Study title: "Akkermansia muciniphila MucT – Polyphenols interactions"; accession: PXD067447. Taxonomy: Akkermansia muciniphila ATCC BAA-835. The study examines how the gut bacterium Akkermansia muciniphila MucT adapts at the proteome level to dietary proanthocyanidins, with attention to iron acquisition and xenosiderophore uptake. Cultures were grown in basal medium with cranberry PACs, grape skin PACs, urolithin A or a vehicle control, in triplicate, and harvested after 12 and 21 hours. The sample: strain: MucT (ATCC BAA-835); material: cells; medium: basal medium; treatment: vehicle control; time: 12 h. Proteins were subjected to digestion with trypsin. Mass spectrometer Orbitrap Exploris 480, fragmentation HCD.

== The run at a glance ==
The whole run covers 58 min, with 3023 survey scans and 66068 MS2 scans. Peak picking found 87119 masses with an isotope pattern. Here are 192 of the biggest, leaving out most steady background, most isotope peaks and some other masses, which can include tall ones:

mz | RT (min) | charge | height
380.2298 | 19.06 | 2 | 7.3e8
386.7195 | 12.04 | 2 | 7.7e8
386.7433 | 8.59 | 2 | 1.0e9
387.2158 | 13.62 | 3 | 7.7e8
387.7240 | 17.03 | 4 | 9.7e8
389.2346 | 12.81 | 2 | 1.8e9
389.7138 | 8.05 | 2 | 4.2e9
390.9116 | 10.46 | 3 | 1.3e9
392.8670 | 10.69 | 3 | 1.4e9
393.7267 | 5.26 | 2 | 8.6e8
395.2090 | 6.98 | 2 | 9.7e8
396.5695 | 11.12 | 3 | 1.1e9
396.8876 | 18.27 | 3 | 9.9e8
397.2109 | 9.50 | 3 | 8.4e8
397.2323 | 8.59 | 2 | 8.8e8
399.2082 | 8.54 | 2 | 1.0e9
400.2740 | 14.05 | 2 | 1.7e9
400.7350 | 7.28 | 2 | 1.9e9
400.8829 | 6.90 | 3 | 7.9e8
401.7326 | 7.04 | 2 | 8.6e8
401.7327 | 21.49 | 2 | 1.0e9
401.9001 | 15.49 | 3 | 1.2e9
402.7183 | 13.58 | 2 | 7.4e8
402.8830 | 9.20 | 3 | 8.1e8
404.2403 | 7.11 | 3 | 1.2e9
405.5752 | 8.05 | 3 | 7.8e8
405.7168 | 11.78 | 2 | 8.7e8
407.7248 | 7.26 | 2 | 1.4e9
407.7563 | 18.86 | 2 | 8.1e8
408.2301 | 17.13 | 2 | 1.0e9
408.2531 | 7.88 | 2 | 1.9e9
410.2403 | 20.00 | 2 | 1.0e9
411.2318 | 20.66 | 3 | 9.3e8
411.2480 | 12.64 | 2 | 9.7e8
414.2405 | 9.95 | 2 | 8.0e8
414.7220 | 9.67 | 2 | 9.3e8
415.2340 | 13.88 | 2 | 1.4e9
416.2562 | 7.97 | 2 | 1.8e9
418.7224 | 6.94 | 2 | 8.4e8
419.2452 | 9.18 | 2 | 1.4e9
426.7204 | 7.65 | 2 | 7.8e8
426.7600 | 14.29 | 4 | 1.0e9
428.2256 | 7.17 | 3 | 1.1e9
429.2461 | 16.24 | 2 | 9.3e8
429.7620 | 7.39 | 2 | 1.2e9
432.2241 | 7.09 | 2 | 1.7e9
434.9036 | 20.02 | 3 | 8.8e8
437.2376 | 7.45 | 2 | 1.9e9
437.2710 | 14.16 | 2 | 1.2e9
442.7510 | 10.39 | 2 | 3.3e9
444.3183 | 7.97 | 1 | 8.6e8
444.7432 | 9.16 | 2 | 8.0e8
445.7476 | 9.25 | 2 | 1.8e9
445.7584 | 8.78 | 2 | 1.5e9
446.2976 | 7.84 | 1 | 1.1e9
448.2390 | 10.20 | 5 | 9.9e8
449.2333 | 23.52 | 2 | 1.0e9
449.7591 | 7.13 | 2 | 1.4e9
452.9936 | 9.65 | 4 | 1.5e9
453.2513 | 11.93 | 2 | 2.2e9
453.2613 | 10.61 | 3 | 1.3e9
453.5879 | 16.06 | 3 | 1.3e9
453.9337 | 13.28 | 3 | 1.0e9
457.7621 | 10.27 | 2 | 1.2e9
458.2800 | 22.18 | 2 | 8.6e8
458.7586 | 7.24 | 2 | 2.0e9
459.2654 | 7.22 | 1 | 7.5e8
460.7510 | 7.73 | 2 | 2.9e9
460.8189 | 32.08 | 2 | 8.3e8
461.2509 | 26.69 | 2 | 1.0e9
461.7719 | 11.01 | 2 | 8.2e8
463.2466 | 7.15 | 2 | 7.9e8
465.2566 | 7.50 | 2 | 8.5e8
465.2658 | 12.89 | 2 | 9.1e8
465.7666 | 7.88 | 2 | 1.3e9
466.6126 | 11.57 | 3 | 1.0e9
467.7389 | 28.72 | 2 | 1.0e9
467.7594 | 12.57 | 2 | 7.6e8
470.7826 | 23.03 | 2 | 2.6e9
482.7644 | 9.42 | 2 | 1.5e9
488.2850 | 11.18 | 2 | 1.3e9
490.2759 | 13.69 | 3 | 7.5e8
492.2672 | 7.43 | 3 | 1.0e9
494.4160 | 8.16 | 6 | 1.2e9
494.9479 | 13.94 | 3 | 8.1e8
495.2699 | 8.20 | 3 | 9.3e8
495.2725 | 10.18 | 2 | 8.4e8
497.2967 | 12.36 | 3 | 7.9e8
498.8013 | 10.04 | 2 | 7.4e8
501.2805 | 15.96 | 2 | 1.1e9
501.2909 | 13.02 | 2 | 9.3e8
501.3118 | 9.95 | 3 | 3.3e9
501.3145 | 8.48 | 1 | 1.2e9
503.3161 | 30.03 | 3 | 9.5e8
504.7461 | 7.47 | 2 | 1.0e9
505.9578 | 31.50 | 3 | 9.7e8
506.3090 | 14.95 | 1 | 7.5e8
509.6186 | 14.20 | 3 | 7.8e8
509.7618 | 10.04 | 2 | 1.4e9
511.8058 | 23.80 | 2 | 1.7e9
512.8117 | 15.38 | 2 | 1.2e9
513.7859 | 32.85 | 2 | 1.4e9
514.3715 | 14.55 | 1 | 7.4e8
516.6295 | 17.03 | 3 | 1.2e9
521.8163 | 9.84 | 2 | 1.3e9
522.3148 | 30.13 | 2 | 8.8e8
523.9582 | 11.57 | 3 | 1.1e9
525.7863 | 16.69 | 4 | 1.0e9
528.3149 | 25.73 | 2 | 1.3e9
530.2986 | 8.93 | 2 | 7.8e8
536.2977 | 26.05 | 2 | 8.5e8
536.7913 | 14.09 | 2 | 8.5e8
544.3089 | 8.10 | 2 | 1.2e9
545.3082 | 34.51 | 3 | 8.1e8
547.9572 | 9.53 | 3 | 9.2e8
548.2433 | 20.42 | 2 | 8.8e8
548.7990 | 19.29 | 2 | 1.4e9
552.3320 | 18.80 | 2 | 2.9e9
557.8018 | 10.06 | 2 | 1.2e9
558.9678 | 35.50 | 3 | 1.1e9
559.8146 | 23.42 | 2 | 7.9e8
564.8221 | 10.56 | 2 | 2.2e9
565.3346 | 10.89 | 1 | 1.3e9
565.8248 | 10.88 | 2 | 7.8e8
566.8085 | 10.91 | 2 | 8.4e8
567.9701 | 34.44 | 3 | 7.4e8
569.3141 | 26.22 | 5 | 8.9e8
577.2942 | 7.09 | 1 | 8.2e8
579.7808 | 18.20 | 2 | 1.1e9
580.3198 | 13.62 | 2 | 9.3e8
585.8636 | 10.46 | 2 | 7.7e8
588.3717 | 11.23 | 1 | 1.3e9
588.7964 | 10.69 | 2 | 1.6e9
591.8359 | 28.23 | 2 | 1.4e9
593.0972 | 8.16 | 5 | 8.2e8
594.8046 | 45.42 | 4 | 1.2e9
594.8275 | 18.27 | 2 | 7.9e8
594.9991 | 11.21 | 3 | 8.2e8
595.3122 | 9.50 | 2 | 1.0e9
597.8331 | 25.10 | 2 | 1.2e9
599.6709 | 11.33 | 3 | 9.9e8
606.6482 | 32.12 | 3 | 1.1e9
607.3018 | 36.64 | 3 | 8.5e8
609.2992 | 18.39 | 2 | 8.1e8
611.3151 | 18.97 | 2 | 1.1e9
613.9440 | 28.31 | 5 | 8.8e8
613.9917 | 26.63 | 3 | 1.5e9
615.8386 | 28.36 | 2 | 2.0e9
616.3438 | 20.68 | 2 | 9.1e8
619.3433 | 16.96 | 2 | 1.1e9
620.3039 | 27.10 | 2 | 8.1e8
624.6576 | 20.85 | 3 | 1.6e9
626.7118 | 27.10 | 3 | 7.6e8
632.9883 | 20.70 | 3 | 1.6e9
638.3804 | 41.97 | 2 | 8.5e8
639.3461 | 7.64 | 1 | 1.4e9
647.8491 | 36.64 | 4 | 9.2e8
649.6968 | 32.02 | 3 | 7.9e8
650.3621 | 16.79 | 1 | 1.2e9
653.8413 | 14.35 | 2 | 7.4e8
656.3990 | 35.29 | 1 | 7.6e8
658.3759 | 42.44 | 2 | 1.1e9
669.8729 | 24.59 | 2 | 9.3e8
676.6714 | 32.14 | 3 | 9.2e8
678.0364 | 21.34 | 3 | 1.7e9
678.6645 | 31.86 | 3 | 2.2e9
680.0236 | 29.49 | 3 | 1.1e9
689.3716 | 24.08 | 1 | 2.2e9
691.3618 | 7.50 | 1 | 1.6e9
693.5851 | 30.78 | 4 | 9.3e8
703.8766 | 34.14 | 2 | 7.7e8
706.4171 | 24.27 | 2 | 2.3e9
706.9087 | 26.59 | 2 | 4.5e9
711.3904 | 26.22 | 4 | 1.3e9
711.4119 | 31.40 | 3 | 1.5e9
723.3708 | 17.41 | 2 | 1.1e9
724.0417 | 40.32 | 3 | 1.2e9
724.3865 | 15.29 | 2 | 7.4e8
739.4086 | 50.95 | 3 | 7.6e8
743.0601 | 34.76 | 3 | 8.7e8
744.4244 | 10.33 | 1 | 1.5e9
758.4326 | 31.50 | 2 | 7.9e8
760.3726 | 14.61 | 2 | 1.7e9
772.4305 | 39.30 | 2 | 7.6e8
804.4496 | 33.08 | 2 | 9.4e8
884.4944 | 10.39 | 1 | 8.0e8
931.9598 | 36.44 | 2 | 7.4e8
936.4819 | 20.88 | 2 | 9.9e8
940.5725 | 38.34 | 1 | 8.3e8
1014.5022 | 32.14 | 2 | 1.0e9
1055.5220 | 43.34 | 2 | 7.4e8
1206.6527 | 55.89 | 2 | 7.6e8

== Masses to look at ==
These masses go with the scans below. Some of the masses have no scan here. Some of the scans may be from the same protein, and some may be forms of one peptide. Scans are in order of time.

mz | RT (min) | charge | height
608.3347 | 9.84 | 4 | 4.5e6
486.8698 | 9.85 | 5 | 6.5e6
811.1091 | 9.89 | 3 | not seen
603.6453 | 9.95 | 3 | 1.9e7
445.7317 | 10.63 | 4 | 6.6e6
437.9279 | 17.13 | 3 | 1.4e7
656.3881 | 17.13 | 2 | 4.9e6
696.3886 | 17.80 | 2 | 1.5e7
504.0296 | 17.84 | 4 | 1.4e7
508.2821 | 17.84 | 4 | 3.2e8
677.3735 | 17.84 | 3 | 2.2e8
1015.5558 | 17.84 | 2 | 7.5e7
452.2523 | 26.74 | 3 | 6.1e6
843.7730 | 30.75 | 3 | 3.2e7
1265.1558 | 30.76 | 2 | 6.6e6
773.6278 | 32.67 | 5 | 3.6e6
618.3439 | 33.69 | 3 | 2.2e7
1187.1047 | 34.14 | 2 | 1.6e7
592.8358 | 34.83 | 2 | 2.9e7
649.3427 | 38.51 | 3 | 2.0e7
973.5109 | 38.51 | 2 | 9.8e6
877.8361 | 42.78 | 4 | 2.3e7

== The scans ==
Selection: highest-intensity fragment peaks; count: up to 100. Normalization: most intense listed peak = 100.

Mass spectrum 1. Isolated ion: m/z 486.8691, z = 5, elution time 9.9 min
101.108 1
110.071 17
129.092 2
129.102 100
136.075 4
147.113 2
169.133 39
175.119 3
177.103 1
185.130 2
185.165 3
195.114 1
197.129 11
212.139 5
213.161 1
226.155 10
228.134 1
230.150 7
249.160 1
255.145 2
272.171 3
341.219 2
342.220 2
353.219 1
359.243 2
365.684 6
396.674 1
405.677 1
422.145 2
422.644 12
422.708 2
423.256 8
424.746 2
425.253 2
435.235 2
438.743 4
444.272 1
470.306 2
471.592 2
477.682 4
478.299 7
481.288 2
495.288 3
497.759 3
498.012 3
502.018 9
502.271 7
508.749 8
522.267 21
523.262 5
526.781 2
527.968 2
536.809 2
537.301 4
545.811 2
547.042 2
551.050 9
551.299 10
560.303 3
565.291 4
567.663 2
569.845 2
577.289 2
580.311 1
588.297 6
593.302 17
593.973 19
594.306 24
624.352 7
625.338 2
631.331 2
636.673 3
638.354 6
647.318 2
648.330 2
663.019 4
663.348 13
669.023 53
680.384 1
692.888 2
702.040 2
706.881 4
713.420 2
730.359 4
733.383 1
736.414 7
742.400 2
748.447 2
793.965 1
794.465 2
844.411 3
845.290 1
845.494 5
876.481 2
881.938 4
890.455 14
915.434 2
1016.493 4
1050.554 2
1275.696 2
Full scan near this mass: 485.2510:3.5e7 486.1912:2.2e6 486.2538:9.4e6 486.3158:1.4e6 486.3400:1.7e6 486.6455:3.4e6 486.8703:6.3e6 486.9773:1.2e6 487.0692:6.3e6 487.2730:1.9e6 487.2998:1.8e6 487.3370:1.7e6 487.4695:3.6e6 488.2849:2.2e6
Assignment: TKPVPKPRPHYITANHASYPR (0.99)
Source protein: Lipoprotein (CXT95_01735, A0AAX0WNF6)
Marked peaks: imm(K) (101.108), imm(H) (110.071), imm(Y) (136.075), y1 (175.119), b2-H2O (212.139), b2 (230.150), y2-NH3 (255.145), y2 (272.171), y6 2+ (365.684), y7 2+ (422.708), y3 (435.235), b8-NH3 2+ (444.272), y9 2+ (508.749), y4 (522.267), y10 2+ (565.291), b15 3+ (567.663), b10 2+ (569.845), y5 (593.302), y15 3+ (593.973), y15 3+ isotope (594.306), y16 3+ (636.673), y17 3+ (669.023), y18 3+ (702.040), internal PKPRPH (713.420), y6 (730.359), b14 2+ (793.965), b14 2+ isotope (794.465), y7 (844.411), y15-NH3 2+ (881.938), y15 2+ (890.455), y8 (915.434), y9 (1016.493)

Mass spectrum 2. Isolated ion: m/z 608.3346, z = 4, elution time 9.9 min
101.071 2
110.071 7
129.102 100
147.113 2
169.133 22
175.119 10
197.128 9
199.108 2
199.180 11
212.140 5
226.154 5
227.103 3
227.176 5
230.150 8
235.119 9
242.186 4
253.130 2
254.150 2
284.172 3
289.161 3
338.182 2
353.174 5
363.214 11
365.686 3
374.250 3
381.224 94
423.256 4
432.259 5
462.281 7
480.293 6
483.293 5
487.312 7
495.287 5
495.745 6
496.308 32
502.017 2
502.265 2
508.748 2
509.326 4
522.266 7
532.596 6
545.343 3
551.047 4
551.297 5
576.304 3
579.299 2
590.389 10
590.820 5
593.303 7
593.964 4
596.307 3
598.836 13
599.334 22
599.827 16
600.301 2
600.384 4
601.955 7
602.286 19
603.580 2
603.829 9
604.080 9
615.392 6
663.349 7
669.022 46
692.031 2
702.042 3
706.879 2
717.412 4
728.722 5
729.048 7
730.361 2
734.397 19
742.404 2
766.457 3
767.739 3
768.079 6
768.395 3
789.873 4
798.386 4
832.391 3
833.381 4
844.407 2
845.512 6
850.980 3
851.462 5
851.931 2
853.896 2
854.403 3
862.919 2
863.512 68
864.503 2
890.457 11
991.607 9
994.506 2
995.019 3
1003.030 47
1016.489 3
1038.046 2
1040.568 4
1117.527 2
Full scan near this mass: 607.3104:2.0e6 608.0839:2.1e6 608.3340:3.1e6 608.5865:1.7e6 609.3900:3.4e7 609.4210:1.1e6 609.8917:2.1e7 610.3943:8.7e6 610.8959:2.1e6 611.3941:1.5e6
The same neutral mass as scan 1, in a different charge state and at about the same time. Shared peaks include that scan's y6 2+, y7, y9, y9 2+, y15 2+, y15 3+, y17 3+ and y18 3+.
Assignment: TKPVPKPRPHYITANHASYPR (0.99)
Source protein: Lipoprotein (CXT95_01735, A0AAX0WNF6)
Marked peaks: imm(H) (110.071), y1 (175.119), b2-H2O (212.140), b2 (230.150), y6 2+ (365.686), y9 2+ (508.748), y4 (522.266), y19 4+ (551.047), y19 4+ isotope (551.297), y5 (593.303), y15 3+ (593.964), prec-H2O 4+ (603.829), prec-NH3 4+ (604.080), y17 3+ (669.022), y18 3+ (702.042), y6 (730.361), y19 3+ (734.397), y7 (844.407), b15 2+ (850.980), y15 2+ (890.457), y17-NH3 2+ (994.506), y17 2+ (1003.030), y9 (1016.489)

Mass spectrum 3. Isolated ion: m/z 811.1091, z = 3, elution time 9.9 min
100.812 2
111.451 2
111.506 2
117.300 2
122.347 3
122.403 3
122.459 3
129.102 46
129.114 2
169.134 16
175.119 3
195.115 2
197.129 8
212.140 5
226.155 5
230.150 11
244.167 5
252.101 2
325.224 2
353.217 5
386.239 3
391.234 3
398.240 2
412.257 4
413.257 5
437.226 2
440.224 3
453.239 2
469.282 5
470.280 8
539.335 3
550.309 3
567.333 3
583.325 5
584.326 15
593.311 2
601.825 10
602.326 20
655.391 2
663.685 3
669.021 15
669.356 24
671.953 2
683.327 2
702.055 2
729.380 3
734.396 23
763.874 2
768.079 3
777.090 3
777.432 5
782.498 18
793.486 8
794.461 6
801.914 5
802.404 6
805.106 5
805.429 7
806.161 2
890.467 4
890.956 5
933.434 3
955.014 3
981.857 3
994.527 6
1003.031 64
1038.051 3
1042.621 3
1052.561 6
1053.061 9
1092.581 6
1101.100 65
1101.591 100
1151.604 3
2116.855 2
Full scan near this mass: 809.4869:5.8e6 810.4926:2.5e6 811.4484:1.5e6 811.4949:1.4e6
Assignment: TKPVPKPRPHYITANHASYPR with an M+1 precursor (0.85)
Source protein: Lipoprotein (CXT95_01735, A0AAX0WNF6)
Marked peaks: imm(R) (129.114), y1 (175.119), b2-H2O (212.140), b2 (230.150), internal KPV (325.224), y5 (593.311), y19 3+ (734.396), y13 2+ (763.874), y20 3+ (777.090), prec-NH3 3+ (805.106), y15 2+ (890.467), b17 2+ (955.014), y17-NH3 2+ (994.527), y17 2+ (1003.031), y18 2+ (1052.561), y18 2+ isotope (1053.061), y19-NH3 2+ (1092.581), y19 2+ (1101.100)

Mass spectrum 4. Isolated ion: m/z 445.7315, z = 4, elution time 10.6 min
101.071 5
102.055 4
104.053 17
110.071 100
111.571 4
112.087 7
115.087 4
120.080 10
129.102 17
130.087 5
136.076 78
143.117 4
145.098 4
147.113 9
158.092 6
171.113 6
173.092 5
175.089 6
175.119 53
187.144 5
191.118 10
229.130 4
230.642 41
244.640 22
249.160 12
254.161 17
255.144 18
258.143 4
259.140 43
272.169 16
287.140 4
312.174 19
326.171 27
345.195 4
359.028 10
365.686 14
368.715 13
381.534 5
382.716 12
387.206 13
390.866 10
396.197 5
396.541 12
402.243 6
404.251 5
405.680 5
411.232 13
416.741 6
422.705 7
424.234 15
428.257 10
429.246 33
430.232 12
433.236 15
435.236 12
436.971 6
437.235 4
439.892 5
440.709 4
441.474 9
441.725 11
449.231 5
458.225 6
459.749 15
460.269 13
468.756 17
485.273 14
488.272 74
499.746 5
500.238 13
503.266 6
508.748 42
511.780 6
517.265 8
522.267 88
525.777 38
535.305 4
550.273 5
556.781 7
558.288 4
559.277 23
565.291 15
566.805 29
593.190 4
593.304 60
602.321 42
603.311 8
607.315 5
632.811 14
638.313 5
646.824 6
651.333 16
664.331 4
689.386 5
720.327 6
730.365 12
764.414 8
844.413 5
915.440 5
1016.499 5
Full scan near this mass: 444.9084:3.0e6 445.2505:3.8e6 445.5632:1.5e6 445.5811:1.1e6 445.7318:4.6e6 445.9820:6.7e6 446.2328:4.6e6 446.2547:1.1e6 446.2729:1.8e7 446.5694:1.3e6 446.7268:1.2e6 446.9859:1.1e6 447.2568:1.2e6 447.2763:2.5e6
Against scan 1, this peptide measures about 650.41 Da lighter. Recurring here: that scan's y6, y6 2+, y7, y7 2+, y8, y9, y9 2+ and y10 2+. Moved by the same mass, divided by the ion's charge: scan 1's b10 2+ to 244.640 (b4 2+ here), b14 2+ to 468.756 (b8 2+ here).
Assignment: PRPHYITANHASYPR (0.99)
Source protein: Lipoprotein (CXT95_01735, A0AAX0WNF6)
Marked peaks: imm(H) (110.071), imm(R-NH3) (112.087), imm(Y) (136.076), internal TA-CO (145.098), y1-NH3 (158.092), internal TA (173.092), y1 (175.119), b4 2+ (244.640), b2 (254.161), y2-NH3 (255.144), y2 (272.169), b5 2+ (326.171), y6 2+ (365.686), b6 2+ (382.716), b10 3+ (396.541), y7 2+ (422.705), b7-H2O 2+ (424.234), b7 2+ (433.236), y3 (435.236), prec-NH3 4+ (441.474), prec-NH3 4+ isotope (441.725), b12 3+ (449.231), y8 2+ (458.225), b8-H2O 2+ (459.749), b8 2+ (468.756), b4 (488.272), y9-H2O 2+ (499.746), y9-NH3 2+ (500.238), y9 2+ (508.748), b9-NH3 2+ (517.265), y4 (522.267), b9 2+ (525.777), y10-NH3 2+ (556.781), y10 2+ (565.291), y5 (593.304), y11-NH3 2+ (638.313), y11 2+ (646.824), b5 (651.333), b12-H2O 2+ (664.331), y6 (730.365), b6 (764.414), y7 (844.413), y8 (915.440), y9 (1016.499)

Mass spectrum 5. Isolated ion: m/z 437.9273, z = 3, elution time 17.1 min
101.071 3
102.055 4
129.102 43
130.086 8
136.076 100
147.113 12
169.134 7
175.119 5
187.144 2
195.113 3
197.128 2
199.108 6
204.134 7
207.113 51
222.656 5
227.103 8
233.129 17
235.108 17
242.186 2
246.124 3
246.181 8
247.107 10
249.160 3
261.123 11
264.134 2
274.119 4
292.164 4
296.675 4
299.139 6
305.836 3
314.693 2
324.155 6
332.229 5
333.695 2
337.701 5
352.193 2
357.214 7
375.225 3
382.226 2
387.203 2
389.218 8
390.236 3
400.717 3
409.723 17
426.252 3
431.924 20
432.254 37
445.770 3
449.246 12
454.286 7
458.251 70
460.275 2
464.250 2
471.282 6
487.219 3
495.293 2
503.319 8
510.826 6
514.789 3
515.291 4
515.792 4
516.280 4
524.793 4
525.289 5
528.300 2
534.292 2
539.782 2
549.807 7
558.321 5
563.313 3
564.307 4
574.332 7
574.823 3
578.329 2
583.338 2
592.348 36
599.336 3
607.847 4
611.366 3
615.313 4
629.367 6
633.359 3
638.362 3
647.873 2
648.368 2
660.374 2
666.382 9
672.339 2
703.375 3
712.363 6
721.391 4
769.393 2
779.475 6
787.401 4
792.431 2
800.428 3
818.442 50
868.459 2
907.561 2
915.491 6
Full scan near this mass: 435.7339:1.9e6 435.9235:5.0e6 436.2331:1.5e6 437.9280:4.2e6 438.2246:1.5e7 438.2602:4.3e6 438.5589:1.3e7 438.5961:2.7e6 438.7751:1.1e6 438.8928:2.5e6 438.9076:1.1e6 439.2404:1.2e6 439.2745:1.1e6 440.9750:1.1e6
Assignment: QYLKLYKEVK (0.99)
Source protein: Uncharacterized protein (Amuc_1102, B2UR43)
Marked peaks: a1 (101.071), imm(E) (102.055), y1-H2O (129.102), y1-NH3 (130.086), imm(Y) (136.076), y1 (147.113), y2 (246.181), a2 (264.134), b2-H2O (274.119), b5-H2O 2+ (314.693), y5 2+ (333.695), y3-H2O (357.214), y3 (375.225), b3-H2O (387.203), y6 2+ (390.236), prec-H2O 3+ (431.924), prec-NH3 3+ (432.254), y7-NH3 2+ (445.770), y7 2+ (454.286), b7-H2O 2+ (460.275), y4 (503.319), y8 2+ (510.826), b4-NH3 (516.280), b8-H2O 2+ (524.793), b8-NH3 2+ (525.289), internal LYKE (534.292), b9-H2O 2+ (574.332), b9-NH3 2+ (574.823), b9 2+ (583.338), b5-NH3 (629.367), y5-H2O (648.368), y5 (666.382), b6-NH3 (792.431), y7 (907.561)
Probably co-isolated: AYYPPEPYKGK/3 at m/z 438.22, with y2 (204.134), b2 (235.108), y3 (332.229), y4 (495.293), y5 (592.348), y6 (721.391), y7 (818.442), y8 (915.491)

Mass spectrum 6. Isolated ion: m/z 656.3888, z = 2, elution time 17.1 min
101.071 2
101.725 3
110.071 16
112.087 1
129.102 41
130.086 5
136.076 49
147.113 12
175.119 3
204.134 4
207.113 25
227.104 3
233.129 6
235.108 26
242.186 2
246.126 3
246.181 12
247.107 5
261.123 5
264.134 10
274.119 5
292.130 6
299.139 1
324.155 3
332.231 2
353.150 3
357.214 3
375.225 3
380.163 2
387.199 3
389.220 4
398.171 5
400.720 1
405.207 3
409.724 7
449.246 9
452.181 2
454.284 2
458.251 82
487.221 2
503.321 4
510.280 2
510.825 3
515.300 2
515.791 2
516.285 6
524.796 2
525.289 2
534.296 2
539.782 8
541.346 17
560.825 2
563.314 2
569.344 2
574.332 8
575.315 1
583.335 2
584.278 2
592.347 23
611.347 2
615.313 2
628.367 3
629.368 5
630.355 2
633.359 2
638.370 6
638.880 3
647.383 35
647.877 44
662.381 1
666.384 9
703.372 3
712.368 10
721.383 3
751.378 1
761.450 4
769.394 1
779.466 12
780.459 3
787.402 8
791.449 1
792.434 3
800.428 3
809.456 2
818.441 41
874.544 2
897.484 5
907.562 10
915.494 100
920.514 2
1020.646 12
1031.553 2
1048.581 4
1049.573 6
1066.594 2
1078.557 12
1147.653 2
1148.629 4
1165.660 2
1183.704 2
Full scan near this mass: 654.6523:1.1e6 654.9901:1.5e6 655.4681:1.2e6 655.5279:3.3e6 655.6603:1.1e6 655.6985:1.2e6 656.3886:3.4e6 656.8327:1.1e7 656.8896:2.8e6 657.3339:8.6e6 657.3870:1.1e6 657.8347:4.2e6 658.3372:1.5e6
Same neutral mass as scan 5, in a different charge state and at about the same time. Shared peaks include that scan's y1, y2, y3, y4, y5, y7, y7 2+ and y8 2+.
Assignment: QYLKLYKEVK (0.99)
Source protein: Uncharacterized protein (Amuc_1102, B2UR43)
Marked peaks: a1 (101.071), y1-H2O (129.102), y1-NH3 (130.086), imm(Y) (136.076), y1 (147.113), y2 (246.181), a2 (264.134), b2-H2O (274.119), b2 (292.130), y3-H2O (357.214), y3 (375.225), b3-H2O (387.199), y7 2+ (454.284), y4 (503.321), y8 2+ (510.825), b4-H2O (515.300), b4-NH3 (516.285), b8-H2O 2+ (524.796), b8-NH3 2+ (525.289), internal LYKE (534.296), b9-H2O 2+ (574.332), b9 2+ (583.335), b5-NH3 (629.368), prec-H2O 2+ (647.383), prec-NH3 2+ (647.877), y5 (666.384), y6-H2O (761.450), y6 (779.466), b6-H2O (791.449), b6-NH3 (792.434), b6 (809.456), y7 (907.562), y8 (1020.646), b8-H2O (1048.581), b8-NH3 (1049.573), b8 (1066.594), b9-H2O (1147.653), b9-NH3 (1148.629), b9 (1165.660), y9 (1183.704)
Probably co-isolated: AYYPPEPYKGK/2 at m/z 656.83, with y2 (204.134), b2 (235.108), y3 (332.231), b3 (398.171), y5 (592.347), y7 (818.441), y8 (915.494), y9 (1078.557)

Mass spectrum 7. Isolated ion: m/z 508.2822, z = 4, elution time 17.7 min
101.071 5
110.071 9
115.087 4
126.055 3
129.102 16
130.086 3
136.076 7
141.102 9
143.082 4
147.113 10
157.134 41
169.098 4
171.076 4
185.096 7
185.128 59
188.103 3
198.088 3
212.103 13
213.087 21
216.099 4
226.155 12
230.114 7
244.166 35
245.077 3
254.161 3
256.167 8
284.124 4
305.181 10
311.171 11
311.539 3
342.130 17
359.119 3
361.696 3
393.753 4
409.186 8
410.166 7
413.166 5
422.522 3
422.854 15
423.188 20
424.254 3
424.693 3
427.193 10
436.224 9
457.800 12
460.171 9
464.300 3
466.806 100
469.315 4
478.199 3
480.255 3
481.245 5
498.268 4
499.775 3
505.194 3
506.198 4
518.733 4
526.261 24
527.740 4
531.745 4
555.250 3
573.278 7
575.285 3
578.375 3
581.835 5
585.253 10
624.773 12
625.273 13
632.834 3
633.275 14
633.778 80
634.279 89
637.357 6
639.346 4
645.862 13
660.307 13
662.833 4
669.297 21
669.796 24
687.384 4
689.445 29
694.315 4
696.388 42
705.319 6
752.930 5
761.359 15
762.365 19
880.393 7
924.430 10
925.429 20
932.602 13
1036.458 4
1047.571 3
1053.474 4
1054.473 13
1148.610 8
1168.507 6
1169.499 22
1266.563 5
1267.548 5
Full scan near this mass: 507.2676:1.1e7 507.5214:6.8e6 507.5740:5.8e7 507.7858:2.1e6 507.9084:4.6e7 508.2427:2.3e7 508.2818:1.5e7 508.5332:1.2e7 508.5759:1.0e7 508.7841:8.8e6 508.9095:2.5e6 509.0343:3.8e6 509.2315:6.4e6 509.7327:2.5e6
Assignment: QSPNVLTQDDPRPLPKPK (0.99)
Source protein: Uncharacterized protein (Amuc_1102, B2UR43)
Marked peaks: a1 (101.071), y1-H2O (129.102), y1-NH3 (130.086), y1 (147.113), a2 (188.103), b2-H2O (198.088), b2 (216.099), y2-H2O (226.155), y2 (244.166), internal PNV (311.171), y8 3+ (311.539), internal QDD (359.119), b4-H2O (409.186), b4-NH3 (410.166), internal PNVL (424.254), b4 (427.193), internal TQDD (460.171), internal PRPL (464.300), y8 2+ (466.806), y4 (469.315), a5 (498.268), b5 (526.261), y10 2+ (581.835), y11-NH3 2+ (637.357), b6 (639.346), y11 2+ (645.862), y12-H2O 2+ (687.384), internal PRPLPK (689.445), y12 2+ (696.388), y13 2+ (752.930), y8 (932.602)
Probably co-isolated: IAAPDEYTSHMGTK/3 at m/z 507.57, with b2 (185.128), b3 (256.167), y3 (305.181), y4 (436.224), y5 (573.278), y7 (761.359), y8 (924.430), y9 (1053.474)

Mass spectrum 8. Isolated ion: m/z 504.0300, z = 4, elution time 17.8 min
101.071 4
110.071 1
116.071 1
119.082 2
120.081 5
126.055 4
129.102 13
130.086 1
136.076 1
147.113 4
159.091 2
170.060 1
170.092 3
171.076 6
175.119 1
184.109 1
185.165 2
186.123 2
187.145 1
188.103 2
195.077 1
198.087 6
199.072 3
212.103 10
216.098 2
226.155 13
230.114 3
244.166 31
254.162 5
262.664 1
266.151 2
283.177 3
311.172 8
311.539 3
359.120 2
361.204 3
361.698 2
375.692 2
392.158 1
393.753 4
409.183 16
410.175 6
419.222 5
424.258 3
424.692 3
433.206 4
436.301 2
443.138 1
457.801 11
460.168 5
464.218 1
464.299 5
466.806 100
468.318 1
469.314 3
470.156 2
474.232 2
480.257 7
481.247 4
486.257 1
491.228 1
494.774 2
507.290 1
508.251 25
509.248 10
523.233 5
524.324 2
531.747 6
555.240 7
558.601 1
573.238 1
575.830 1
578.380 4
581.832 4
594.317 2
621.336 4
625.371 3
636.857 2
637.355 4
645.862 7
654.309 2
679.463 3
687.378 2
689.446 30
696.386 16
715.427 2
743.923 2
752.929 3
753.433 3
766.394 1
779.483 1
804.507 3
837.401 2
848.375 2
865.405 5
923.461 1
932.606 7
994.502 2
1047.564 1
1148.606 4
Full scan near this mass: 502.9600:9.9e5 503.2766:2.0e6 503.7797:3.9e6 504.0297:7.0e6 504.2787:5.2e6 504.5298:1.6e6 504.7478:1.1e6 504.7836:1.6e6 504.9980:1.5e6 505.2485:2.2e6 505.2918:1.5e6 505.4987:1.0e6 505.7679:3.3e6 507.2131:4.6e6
Against scan 7, the neutral mass is about 17.01 Da lighter. Shared peaks include that scan's y4, y8, y8 2+, y8 3+, y10 2+, y11 2+, y12 2+ and y13 2+.
Assignment: (pyro)-QSPNVLTQDDPRPLPKPK (0.90)
Source protein: Uncharacterized protein (Amuc_1102, B2UR43)
Marked peaks: imm(Q) (101.071), y1-H2O (129.102), y1-NH3 (130.086), y1 (147.113), a2 (171.076), b2 (199.072), y2-H2O (226.155), y2 (244.166), internal PNV (311.172), y8 3+ (311.539), internal QDD (359.120), b4-H2O (392.158), internal PNVL (424.258), internal TQDD (460.168), internal PRPL (464.299), y8 2+ (466.806), y4 (469.314), b5-H2O (491.228), y9 2+ (524.324), y10 2+ (581.832), y11-H2O 2+ (636.857), y11-NH3 2+ (637.355), y11 2+ (645.862), y12-H2O 2+ (687.378), internal PRPLPK (689.446), y12 2+ (696.386), y13-H2O 2+ (743.923), y13 2+ (752.929), y13 2+ isotope (753.433), y8 (932.606)

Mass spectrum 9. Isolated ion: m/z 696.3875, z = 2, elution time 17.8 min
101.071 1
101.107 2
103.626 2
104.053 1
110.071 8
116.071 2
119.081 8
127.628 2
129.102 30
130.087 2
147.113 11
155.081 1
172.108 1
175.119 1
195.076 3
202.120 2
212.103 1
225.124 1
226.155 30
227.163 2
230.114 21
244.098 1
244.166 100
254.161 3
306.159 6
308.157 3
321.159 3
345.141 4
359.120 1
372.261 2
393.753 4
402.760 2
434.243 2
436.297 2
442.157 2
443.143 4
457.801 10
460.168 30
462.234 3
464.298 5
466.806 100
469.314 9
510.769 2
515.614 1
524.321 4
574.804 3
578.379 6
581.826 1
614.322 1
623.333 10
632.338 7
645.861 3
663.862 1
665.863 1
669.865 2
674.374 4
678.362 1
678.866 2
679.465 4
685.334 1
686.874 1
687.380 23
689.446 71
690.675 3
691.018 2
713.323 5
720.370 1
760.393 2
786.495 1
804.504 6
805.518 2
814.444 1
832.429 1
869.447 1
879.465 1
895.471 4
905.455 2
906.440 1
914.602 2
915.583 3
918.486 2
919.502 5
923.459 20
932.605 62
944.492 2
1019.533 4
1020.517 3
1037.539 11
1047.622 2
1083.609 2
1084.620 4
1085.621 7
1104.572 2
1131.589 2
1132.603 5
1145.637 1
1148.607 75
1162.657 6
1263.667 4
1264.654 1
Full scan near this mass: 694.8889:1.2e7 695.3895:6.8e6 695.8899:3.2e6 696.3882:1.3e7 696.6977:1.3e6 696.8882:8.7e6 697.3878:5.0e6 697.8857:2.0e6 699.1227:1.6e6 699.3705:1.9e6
Compared with scan 7, the neutral mass is about 638.34 Da lighter. The peaks in common include that scan's y1, y2, y4, y8, y8 2+ and y11 2+.
Assignment: TQDDPRPLPKPK (0.99)
Source protein: Uncharacterized protein (Amuc_1102, B2UR43)
Marked peaks: imm(Q) (101.071), imm(K) (101.107), y1-H2O (129.102), y1-NH3 (130.087), y1 (147.113), a2 (202.120), b2-H2O (212.103), y2-H2O (226.155), b2 (230.114), y2 (244.166), internal PR (254.161), b3 (345.141), internal QDD (359.120), y3 (372.261), b4-H2O (442.157), b4-NH3 (443.143), b4 (460.168), b8 2+ (462.234), internal PRPL (464.298), y8 2+ (466.806), y4 (469.314), y9 2+ (524.321), b10 2+ (574.804), b11-H2O 2+ (614.322), b11 2+ (623.333), y11 2+ (645.861), prec-H2O 2+ (687.380), internal PRPLPK (689.446), b6 (713.323), b8-H2O (905.455), b8-NH3 (906.440), y8-NH3 (915.583), b8 (923.459), y8 (932.605), b9 (1020.517), y9 (1047.622), b10-NH3 (1131.589), y10-NH3 (1145.637), b10 (1148.607), y10 (1162.657)

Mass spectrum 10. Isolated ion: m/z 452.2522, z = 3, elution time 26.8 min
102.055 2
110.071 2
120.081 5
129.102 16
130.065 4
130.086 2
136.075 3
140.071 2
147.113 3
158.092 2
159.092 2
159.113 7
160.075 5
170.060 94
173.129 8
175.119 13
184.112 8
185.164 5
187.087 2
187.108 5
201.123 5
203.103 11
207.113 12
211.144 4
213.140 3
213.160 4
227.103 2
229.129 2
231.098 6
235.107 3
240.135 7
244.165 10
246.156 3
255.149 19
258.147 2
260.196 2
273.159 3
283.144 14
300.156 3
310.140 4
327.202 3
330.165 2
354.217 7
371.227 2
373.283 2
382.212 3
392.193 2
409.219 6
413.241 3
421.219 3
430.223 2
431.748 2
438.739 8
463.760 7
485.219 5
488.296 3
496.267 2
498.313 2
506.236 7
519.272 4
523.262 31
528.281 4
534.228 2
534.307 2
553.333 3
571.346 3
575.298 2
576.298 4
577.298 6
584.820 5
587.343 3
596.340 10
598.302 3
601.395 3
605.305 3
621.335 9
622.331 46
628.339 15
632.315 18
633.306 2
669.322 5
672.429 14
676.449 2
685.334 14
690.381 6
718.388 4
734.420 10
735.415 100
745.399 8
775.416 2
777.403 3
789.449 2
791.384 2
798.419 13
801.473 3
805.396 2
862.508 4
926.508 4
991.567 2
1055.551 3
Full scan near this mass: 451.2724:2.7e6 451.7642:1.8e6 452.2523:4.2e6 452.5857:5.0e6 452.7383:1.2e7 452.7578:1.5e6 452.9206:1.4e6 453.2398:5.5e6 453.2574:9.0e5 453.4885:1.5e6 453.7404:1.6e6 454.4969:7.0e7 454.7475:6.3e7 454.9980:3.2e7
Assignment: VSLEKLSLYM(ox)R (0.90)
Source protein: Uncharacterized protein (Amuc_1102, B2UR43)
Marked peaks: imm(E) (102.055), imm(Y) (136.075), y1-NH3 (158.092), a2 (159.113), y1 (175.119), b2 (187.108), y3-CH4SO (421.219), y7 2+ (463.760), y3 (485.219), y8-H2O 2+ (519.272), y8 2+ (528.281), y4-CH4SO (534.307), y9 2+ (584.820), y10-CH4SO 2+ (596.340), y4 (598.302), y5-CH4SO (621.335), y10 2+ (628.339), y5 (685.334), y6-CH4SO (734.420), y6 (798.419), y7 (926.508), y8 (1055.551)

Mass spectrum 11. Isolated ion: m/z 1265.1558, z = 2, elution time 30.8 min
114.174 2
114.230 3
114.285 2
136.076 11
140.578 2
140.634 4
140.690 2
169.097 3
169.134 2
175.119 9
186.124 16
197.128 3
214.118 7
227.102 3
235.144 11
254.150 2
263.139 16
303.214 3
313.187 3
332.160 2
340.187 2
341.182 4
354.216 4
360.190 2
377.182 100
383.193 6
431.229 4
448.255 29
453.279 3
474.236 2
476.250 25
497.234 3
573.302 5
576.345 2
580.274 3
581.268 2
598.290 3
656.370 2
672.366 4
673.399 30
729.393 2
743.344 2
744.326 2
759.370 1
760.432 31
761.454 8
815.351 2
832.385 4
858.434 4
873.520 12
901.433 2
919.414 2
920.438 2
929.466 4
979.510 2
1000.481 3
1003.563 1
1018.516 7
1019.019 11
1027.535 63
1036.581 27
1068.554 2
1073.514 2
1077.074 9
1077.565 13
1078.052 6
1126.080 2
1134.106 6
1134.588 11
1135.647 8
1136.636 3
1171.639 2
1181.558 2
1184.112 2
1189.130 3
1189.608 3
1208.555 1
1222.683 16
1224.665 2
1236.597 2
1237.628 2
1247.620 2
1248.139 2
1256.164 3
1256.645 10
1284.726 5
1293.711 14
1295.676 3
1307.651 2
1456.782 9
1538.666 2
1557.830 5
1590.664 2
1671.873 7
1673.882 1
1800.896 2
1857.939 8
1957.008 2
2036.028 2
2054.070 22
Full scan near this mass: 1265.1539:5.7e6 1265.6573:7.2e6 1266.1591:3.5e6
Assignment: YVNVPVGENTYASVYLSPSSVKR (0.99)
Source protein: Uncharacterized protein (Amuc_1102, B2UR43)
Marked peaks: imm(Y) (136.076), internal VP-CO (169.134), y1 (175.119), internal VN-CO (186.124), internal VP (197.128), internal VN (214.118), a2 (235.144), internal PVG (254.150), b2 (263.139), y2 (303.214), internal VNV (313.187), b3 (377.182), internal PVGE (383.193), a4 (448.255), b4 (476.250), internal PVGEN (497.234), b5 (573.302), y5 (576.345), y6-NH3 (656.370), b6 (672.366), y6 (673.399), b7 (729.393), y7 (760.432), b8 (858.434), y8 (873.520), y17 2+ (929.466), y19-H2O 2+ (1018.516), y19-NH3 2+ (1019.019), y19 2+ (1027.535), y9 (1036.581), y20-NH3 2+ (1068.554), b10 (1073.514), y20 2+ (1077.074), y10 (1135.647), y11 (1222.683), b11 (1236.597), prec-H2O 2+ (1256.164), prec-NH3 2+ (1256.645), y12 (1293.711), y13 (1456.782), y14 (1557.830), y15 (1671.873), y16 (1800.896), y17 (1857.939), y18 (1957.008), y19-H2O (2036.028), y19 (2054.070)

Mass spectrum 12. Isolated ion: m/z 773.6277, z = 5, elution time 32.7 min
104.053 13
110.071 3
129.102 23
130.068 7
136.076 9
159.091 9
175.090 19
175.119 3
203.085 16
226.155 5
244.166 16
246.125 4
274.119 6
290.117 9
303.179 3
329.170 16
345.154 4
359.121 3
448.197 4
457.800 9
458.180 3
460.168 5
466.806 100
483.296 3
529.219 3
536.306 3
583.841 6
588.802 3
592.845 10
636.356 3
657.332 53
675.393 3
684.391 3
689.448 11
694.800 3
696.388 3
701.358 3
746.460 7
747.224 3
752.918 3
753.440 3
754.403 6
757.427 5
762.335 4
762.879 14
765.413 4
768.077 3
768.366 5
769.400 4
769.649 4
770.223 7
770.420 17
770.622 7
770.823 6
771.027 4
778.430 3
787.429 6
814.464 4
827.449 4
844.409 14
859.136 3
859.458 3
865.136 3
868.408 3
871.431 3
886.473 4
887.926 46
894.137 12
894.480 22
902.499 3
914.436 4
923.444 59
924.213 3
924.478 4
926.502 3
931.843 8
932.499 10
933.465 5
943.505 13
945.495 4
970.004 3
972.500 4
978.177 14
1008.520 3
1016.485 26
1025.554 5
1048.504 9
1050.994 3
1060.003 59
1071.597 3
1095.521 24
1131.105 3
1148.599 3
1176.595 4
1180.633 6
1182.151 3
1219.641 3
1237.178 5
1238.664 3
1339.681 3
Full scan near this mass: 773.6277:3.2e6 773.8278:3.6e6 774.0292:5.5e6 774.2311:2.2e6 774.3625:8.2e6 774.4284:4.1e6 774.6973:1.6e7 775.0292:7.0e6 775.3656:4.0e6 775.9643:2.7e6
Compared with scan 7, the neutral mass is about 1834.00 Da heavier. Recurring here: that scan's y2, y8 2+ and y12 2+.
Assignment: MQVRVSLEKLSLYMRQSPNVLTQDDPRPLPKPK (0.90)
Source protein: Uncharacterized protein (Amuc_1102, B2UR43)
Marked peaks: imm(M) (104.053), y1-H2O (129.102), imm(Y) (136.076), y2-H2O (226.155), y2 (244.166), internal QDD (359.121), internal TQDD (460.168), y8 2+ (466.806), b9 2+ (536.306), b10-H2O 2+ (583.841), b10 2+ (592.845), b11 2+ (636.356), b12-NH3 2+ (684.391), internal PRPLPK (689.448), y12 2+ (696.388), b19 3+ (754.403), prec-NH3 5+ (770.223), prec-NH3 5+ isotope (770.420), prec-NH3 5+ 2nd isotope (770.622), prec-NH3 5+ 3rd isotope (770.823), b20 3+ (787.429), b7 (814.464), y21 3+ (827.449), y22 3+ (865.136), y23 3+ (894.137), y24 3+ (931.843), b8 (943.505), b25 3+ (978.177), b17 2+ (1025.554), b9 (1071.597), b19 2+ (1131.105), b20 2+ (1180.633), b21 2+ (1237.178)

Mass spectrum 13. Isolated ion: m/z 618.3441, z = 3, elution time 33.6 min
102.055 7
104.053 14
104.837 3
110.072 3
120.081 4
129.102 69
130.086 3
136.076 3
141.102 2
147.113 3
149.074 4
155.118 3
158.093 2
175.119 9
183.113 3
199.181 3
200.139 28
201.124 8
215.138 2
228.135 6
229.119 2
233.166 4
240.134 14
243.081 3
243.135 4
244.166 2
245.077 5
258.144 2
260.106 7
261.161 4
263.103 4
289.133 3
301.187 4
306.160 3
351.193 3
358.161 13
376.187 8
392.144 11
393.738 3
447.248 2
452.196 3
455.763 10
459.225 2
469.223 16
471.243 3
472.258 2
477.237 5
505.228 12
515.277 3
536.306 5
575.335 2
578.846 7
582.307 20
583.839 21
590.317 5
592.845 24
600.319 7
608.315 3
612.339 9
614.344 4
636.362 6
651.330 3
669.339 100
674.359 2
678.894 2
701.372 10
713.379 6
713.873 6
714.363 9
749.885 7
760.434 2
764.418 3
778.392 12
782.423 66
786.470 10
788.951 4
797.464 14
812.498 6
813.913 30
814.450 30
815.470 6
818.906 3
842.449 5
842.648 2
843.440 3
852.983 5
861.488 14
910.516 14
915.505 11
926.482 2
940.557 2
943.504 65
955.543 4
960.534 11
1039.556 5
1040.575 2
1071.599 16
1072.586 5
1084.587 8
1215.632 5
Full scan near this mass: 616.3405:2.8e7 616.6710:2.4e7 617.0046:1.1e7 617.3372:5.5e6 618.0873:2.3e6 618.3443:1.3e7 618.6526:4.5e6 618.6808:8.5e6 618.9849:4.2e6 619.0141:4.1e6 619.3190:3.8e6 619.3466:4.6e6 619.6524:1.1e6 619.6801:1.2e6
Relative to scan 12, this peptide measures about 2011.09 Da lighter. Recurring here: scan 12's b8, b9, b9 2+, b10 2+ and b11 2+.
Assignment: MQVRVSLEKLSLYMR (0.99)
Source protein: Uncharacterized protein (Amuc_1102, B2UR43)
Marked peaks: imm(E) (102.055), imm(M) (104.053), imm(Y) (136.076), y1-NH3 (158.093), y1 (175.119), internal SL-H2O (183.113), internal SL (201.124), internal LE-CO (215.138), b2-NH3 (243.081), internal LE (243.135), b4 2+ (258.144), b2 (260.106), y2-NH3 (289.133), y2 (306.160), b6 2+ (351.193), y7-NH3 2+ (447.248), y3-NH3 (452.196), y7 2+ (455.763), y3 (469.223), b8 2+ (472.258), b4 (515.277), b9 2+ (536.306), y4 (582.307), b10-H2O 2+ (583.839), b10 2+ (592.845), prec-H2O 3+ (612.339), b5 (614.344), b11 2+ (636.362), y5-H2O (651.330), y5 (669.339), b6 (701.372), y6-H2O (764.418), y6 (782.423), y13-NH3 2+ (788.951), y13 2+ (797.464), y14-NH3 2+ (852.983), y14 2+ (861.488), y7 (910.516), a8 (915.505), b8-NH3 (926.482), b8 (943.504), y8 (1039.556), b9 (1071.599)
Probably co-isolated: NIAGPWMELKNPCVGPK/3 at m/z 618.65, with y1 (147.113), b2 (228.135), y2 (244.166), y3 (301.187), y6 (600.319), y7 (714.363), y9 (955.543), y10 (1084.587)

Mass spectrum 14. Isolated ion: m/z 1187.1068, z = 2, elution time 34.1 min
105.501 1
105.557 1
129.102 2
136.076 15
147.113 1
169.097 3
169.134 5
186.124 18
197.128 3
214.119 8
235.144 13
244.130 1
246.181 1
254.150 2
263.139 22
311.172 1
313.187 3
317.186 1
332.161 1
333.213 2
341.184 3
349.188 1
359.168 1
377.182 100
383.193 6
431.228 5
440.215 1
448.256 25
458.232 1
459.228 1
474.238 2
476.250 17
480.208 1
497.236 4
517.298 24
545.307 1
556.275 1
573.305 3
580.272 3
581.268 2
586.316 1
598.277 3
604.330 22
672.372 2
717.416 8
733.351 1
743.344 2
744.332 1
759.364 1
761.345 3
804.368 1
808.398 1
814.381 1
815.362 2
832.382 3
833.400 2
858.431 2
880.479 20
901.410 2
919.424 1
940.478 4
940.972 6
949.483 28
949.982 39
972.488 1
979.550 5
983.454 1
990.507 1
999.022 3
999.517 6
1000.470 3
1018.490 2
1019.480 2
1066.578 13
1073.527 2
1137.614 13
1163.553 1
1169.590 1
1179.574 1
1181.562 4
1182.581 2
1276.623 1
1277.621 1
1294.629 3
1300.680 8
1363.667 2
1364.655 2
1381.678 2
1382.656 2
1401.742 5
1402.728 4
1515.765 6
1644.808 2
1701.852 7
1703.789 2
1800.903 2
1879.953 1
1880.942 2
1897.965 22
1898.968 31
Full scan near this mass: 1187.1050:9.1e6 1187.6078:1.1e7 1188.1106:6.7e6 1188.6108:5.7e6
Relative to scan 11, this peptide measures about 156.10 Da lighter. The peaks in common include that scan's b2, b3, b4, b5, b6, b8 and b10. Shifted by that mass: that scan's y2 to 147.113 (y1 here), y6 to 517.298 (y5 here), y7 to 604.330 (y6 here), y8 to 717.416 (y7 here), y9 to 880.479 (y8 here).
Assignment: YVNVPVGENTYASVYLSPSSVK (0.99)
Source protein: Uncharacterized protein (Amuc_1102, B2UR43)
Marked peaks: y1-H2O (129.102), imm(Y) (136.076), y1 (147.113), internal VP-CO (169.134), internal VN-CO (186.124), internal VP (197.128), internal VN (214.119), a2 (235.144), y2 (246.181), internal PVG (254.150), b2 (263.139), internal NVP (311.172), internal VNV (313.187), y3 (333.213), a3 (349.188), b3-H2O (359.168), b3 (377.182), internal PVGE (383.193), a4 (448.256), b4-NH3 (459.228), b4 (476.250), internal PVGEN (497.236), y5 (517.298), a5 (545.307), b5-NH3 (556.275), b5 (573.305), y6-H2O (586.316), y6 (604.330), b6 (672.372), y7 (717.416), b8 (858.431), y8 (880.479), y18-H2O 2+ (940.478), y18-NH3 2+ (940.972), y18 2+ (949.483), y18 2+ isotope (949.982), b9 (972.488), y9 (979.550), y19-NH3 2+ (990.507), y19 2+ (999.022), y19 2+ isotope (999.517), y10 (1066.578), b10 (1073.527), y11 (1137.614), y12 (1300.680), y13 (1401.742), y14 (1515.765), y15 (1644.808), y17 (1800.903), y18-H2O (1879.953), y18-NH3 (1880.942), y18 (1897.965), y18 isotope (1898.968)

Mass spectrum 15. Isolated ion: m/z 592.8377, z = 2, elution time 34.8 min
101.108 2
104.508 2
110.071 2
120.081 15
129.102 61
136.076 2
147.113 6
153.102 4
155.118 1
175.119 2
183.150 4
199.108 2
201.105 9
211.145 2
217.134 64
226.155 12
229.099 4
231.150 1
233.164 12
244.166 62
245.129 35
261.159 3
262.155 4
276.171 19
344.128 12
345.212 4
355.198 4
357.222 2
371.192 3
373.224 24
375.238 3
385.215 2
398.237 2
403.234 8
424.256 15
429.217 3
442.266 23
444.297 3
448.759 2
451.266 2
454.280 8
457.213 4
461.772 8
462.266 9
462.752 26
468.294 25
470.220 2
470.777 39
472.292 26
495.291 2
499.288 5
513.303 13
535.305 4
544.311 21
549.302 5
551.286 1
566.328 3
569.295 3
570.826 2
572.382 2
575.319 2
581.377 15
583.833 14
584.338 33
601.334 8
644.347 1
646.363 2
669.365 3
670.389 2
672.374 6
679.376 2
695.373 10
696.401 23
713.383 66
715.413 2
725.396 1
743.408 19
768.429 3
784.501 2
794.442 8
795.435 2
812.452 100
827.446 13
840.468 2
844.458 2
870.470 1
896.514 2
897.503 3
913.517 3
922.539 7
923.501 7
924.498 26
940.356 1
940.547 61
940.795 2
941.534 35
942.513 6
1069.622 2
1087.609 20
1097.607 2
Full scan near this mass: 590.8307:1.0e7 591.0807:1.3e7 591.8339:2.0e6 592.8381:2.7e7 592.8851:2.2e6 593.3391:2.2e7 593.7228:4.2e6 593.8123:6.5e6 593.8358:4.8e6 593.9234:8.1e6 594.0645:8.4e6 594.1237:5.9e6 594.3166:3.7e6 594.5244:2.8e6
Assignment: PFKVEAAPTPK (0.99)
Source protein: Uncharacterized protein (Amuc_1102, B2UR43)
Marked peaks: imm(K) (101.108), imm(F) (120.081), y1-H2O (129.102), y1 (147.113), internal PT (199.108), a2 (217.134), y2-H2O (226.155), y2 (244.166), b2 (245.129), internal FK (276.171), y3 (345.212), internal VEAA (371.192), b3 (373.224), internal FKV (375.238), y4-H2O (424.256), y4 (442.266), a4 (444.297), b4-H2O (454.280), y9-H2O 2+ (461.772), y9-NH3 2+ (462.266), y9 2+ (470.777), b4 (472.292), y5-H2O (495.291), y5 (513.303), y10-H2O 2+ (535.305), y10 2+ (544.311), y6-H2O (566.328), prec-H2O 2+ (583.833), y6 (584.338), b5 (601.334), b6 (672.374), y7-H2O (695.373), y7 (713.383), a7 (715.413), b7-H2O (725.396), b7 (743.408), y8-H2O (794.442), y8 (812.452), b8 (840.468), y9-H2O (922.539), b9-H2O (923.501), y9 (940.547), y10 (1087.609)

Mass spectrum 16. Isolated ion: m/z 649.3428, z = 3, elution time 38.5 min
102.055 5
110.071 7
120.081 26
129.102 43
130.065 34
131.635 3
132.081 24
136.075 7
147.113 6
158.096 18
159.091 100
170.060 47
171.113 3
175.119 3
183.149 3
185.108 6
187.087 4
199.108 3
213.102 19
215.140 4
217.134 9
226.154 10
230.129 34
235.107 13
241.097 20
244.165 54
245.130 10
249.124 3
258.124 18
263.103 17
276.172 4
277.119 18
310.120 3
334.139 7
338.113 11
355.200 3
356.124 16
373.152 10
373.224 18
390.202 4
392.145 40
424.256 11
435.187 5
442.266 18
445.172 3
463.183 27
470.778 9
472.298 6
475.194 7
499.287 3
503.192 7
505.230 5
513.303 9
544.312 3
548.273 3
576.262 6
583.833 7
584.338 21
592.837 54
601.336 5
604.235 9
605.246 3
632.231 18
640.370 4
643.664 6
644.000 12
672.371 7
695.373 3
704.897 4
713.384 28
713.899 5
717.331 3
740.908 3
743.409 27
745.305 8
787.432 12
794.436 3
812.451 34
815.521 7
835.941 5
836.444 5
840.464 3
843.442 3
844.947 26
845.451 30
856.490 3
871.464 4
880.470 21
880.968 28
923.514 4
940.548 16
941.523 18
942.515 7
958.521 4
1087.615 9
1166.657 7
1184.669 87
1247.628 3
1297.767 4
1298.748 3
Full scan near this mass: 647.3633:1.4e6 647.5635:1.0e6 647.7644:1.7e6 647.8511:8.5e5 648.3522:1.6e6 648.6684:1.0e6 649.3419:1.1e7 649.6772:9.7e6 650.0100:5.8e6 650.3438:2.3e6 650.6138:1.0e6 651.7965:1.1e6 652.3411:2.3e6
Against scan 15, this peptide measures about 761.35 Da heavier. The peaks in common include that scan's y5, y6, y7, y8, y9, y9 2+, y10 and y10 2+.
Assignment: WADFEIPFKVEAAPTPK (0.99)
Source protein: Uncharacterized protein (Amuc_1102, B2UR43)
Marked peaks: imm(E) (102.055), imm(F) (120.081), y1-H2O (129.102), y1 (147.113), imm(W) (159.091), internal PT-CO (171.113), internal PT (199.108), internal PF-CO (217.134), y2-H2O (226.154), a2 (230.129), internal DF-CO (235.107), y2 (244.165), internal PF (245.130), internal FE-CO (249.124), b2 (258.124), internal DF (263.103), internal FK (276.172), internal FE (277.119), internal ADF (334.139), b3 (373.152), internal PFK (373.224), internal FEI (390.202), internal DFE (392.145), y4-H2O (424.256), y4 (442.266), internal ADFE (463.183), y9 2+ (470.778), internal DFEI (505.230), y5 (513.303), y10 2+ (544.312), y11-H2O 2+ (583.833), y6 (584.338), y11 2+ (592.837), internal PFKVE (601.336), y12-H2O 2+ (640.370), prec-NH3 3+ (643.664), prec-NH3 3+ isotope (644.000), internal PFKVEA (672.371), y7-H2O (695.373), y13-H2O 2+ (704.897), y7 (713.384), y13 2+ (713.899), y14 2+ (787.432), y8-H2O (794.436), y8 (812.451), y15-H2O 2+ (835.941), y15-H2O 2+ isotope (836.444), y15 2+ (844.947), y15 2+ isotope (845.451), y16-H2O 2+ (871.464), y16 2+ (880.470), y16 2+ isotope (880.968), y9-NH3 (923.514), y9 (940.548), y10 (1087.615), y11-H2O (1166.657), y11 (1184.669)

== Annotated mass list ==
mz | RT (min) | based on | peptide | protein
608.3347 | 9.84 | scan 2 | TKPVPKPRPHYITANHASYPR | Lipoprotein (A0AAX0WNF6)
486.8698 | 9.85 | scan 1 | TKPVPKPRPHYITANHASYPR | Lipoprotein (A0AAX0WNF6)
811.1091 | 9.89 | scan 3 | TKPVPKPRPHYITANHASYPR with an M+1 precursor | Lipoprotein (A0AAX0WNF6)
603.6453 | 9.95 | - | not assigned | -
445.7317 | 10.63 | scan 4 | PRPHYITANHASYPR | Lipoprotein (A0AAX0WNF6)
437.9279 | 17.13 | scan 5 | QYLKLYKEVK | Uncharacterized protein (B2UR43)
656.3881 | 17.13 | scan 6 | QYLKLYKEVK | Uncharacterized protein (B2UR43)
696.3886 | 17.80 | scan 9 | TQDDPRPLPKPK | Uncharacterized protein (B2UR43)
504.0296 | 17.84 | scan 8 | (pyro)-QSPNVLTQDDPRPLPKPK | Uncharacterized protein (B2UR43)
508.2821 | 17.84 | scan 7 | QSPNVLTQDDPRPLPKPK | Uncharacterized protein (B2UR43)
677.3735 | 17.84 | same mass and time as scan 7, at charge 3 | QSPNVLTQDDPRPLPKPK | Uncharacterized protein (B2UR43)
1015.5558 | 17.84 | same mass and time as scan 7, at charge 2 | QSPNVLTQDDPRPLPKPK | Uncharacterized protein (B2UR43)
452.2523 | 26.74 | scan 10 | VSLEKLSLYM(ox)R | Uncharacterized protein (B2UR43)
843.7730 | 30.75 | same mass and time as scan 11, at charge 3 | YVNVPVGENTYASVYLSPSSVKR | Uncharacterized protein (B2UR43)
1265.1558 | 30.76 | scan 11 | YVNVPVGENTYASVYLSPSSVKR | Uncharacterized protein (B2UR43)
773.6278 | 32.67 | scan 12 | MQVRVSLEKLSLYMRQSPNVLTQDDPRPLPKPK | Uncharacterized protein (B2UR43)
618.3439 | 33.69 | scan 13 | MQVRVSLEKLSLYMR | Uncharacterized protein (B2UR43)
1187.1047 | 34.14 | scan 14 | YVNVPVGENTYASVYLSPSSVK | Uncharacterized protein (B2UR43)
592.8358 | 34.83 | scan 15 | PFKVEAAPTPK | Uncharacterized protein (B2UR43)
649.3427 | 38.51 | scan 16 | WADFEIPFKVEAAPTPK | Uncharacterized protein (B2UR43)
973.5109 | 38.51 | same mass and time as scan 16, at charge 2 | WADFEIPFKVEAAPTPK | Uncharacterized protein (B2UR43)
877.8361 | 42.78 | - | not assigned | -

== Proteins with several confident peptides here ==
- Scans 1, 2, 3 and 4: 2 peptides of Lipoprotein (CXT95_01735, A0AAX0WNF6). These scans cover residues 53-73 of its 78 residues.
- Scans 5, 6, 7, 8, 9, 10, 11, 12, 13, 14, 15 and 16: 10 peptides of Uncharacterized protein (Amuc_1102, B2UR43). These scans cover residues 31-63, 65-81 and 104-136 of its 238 residues.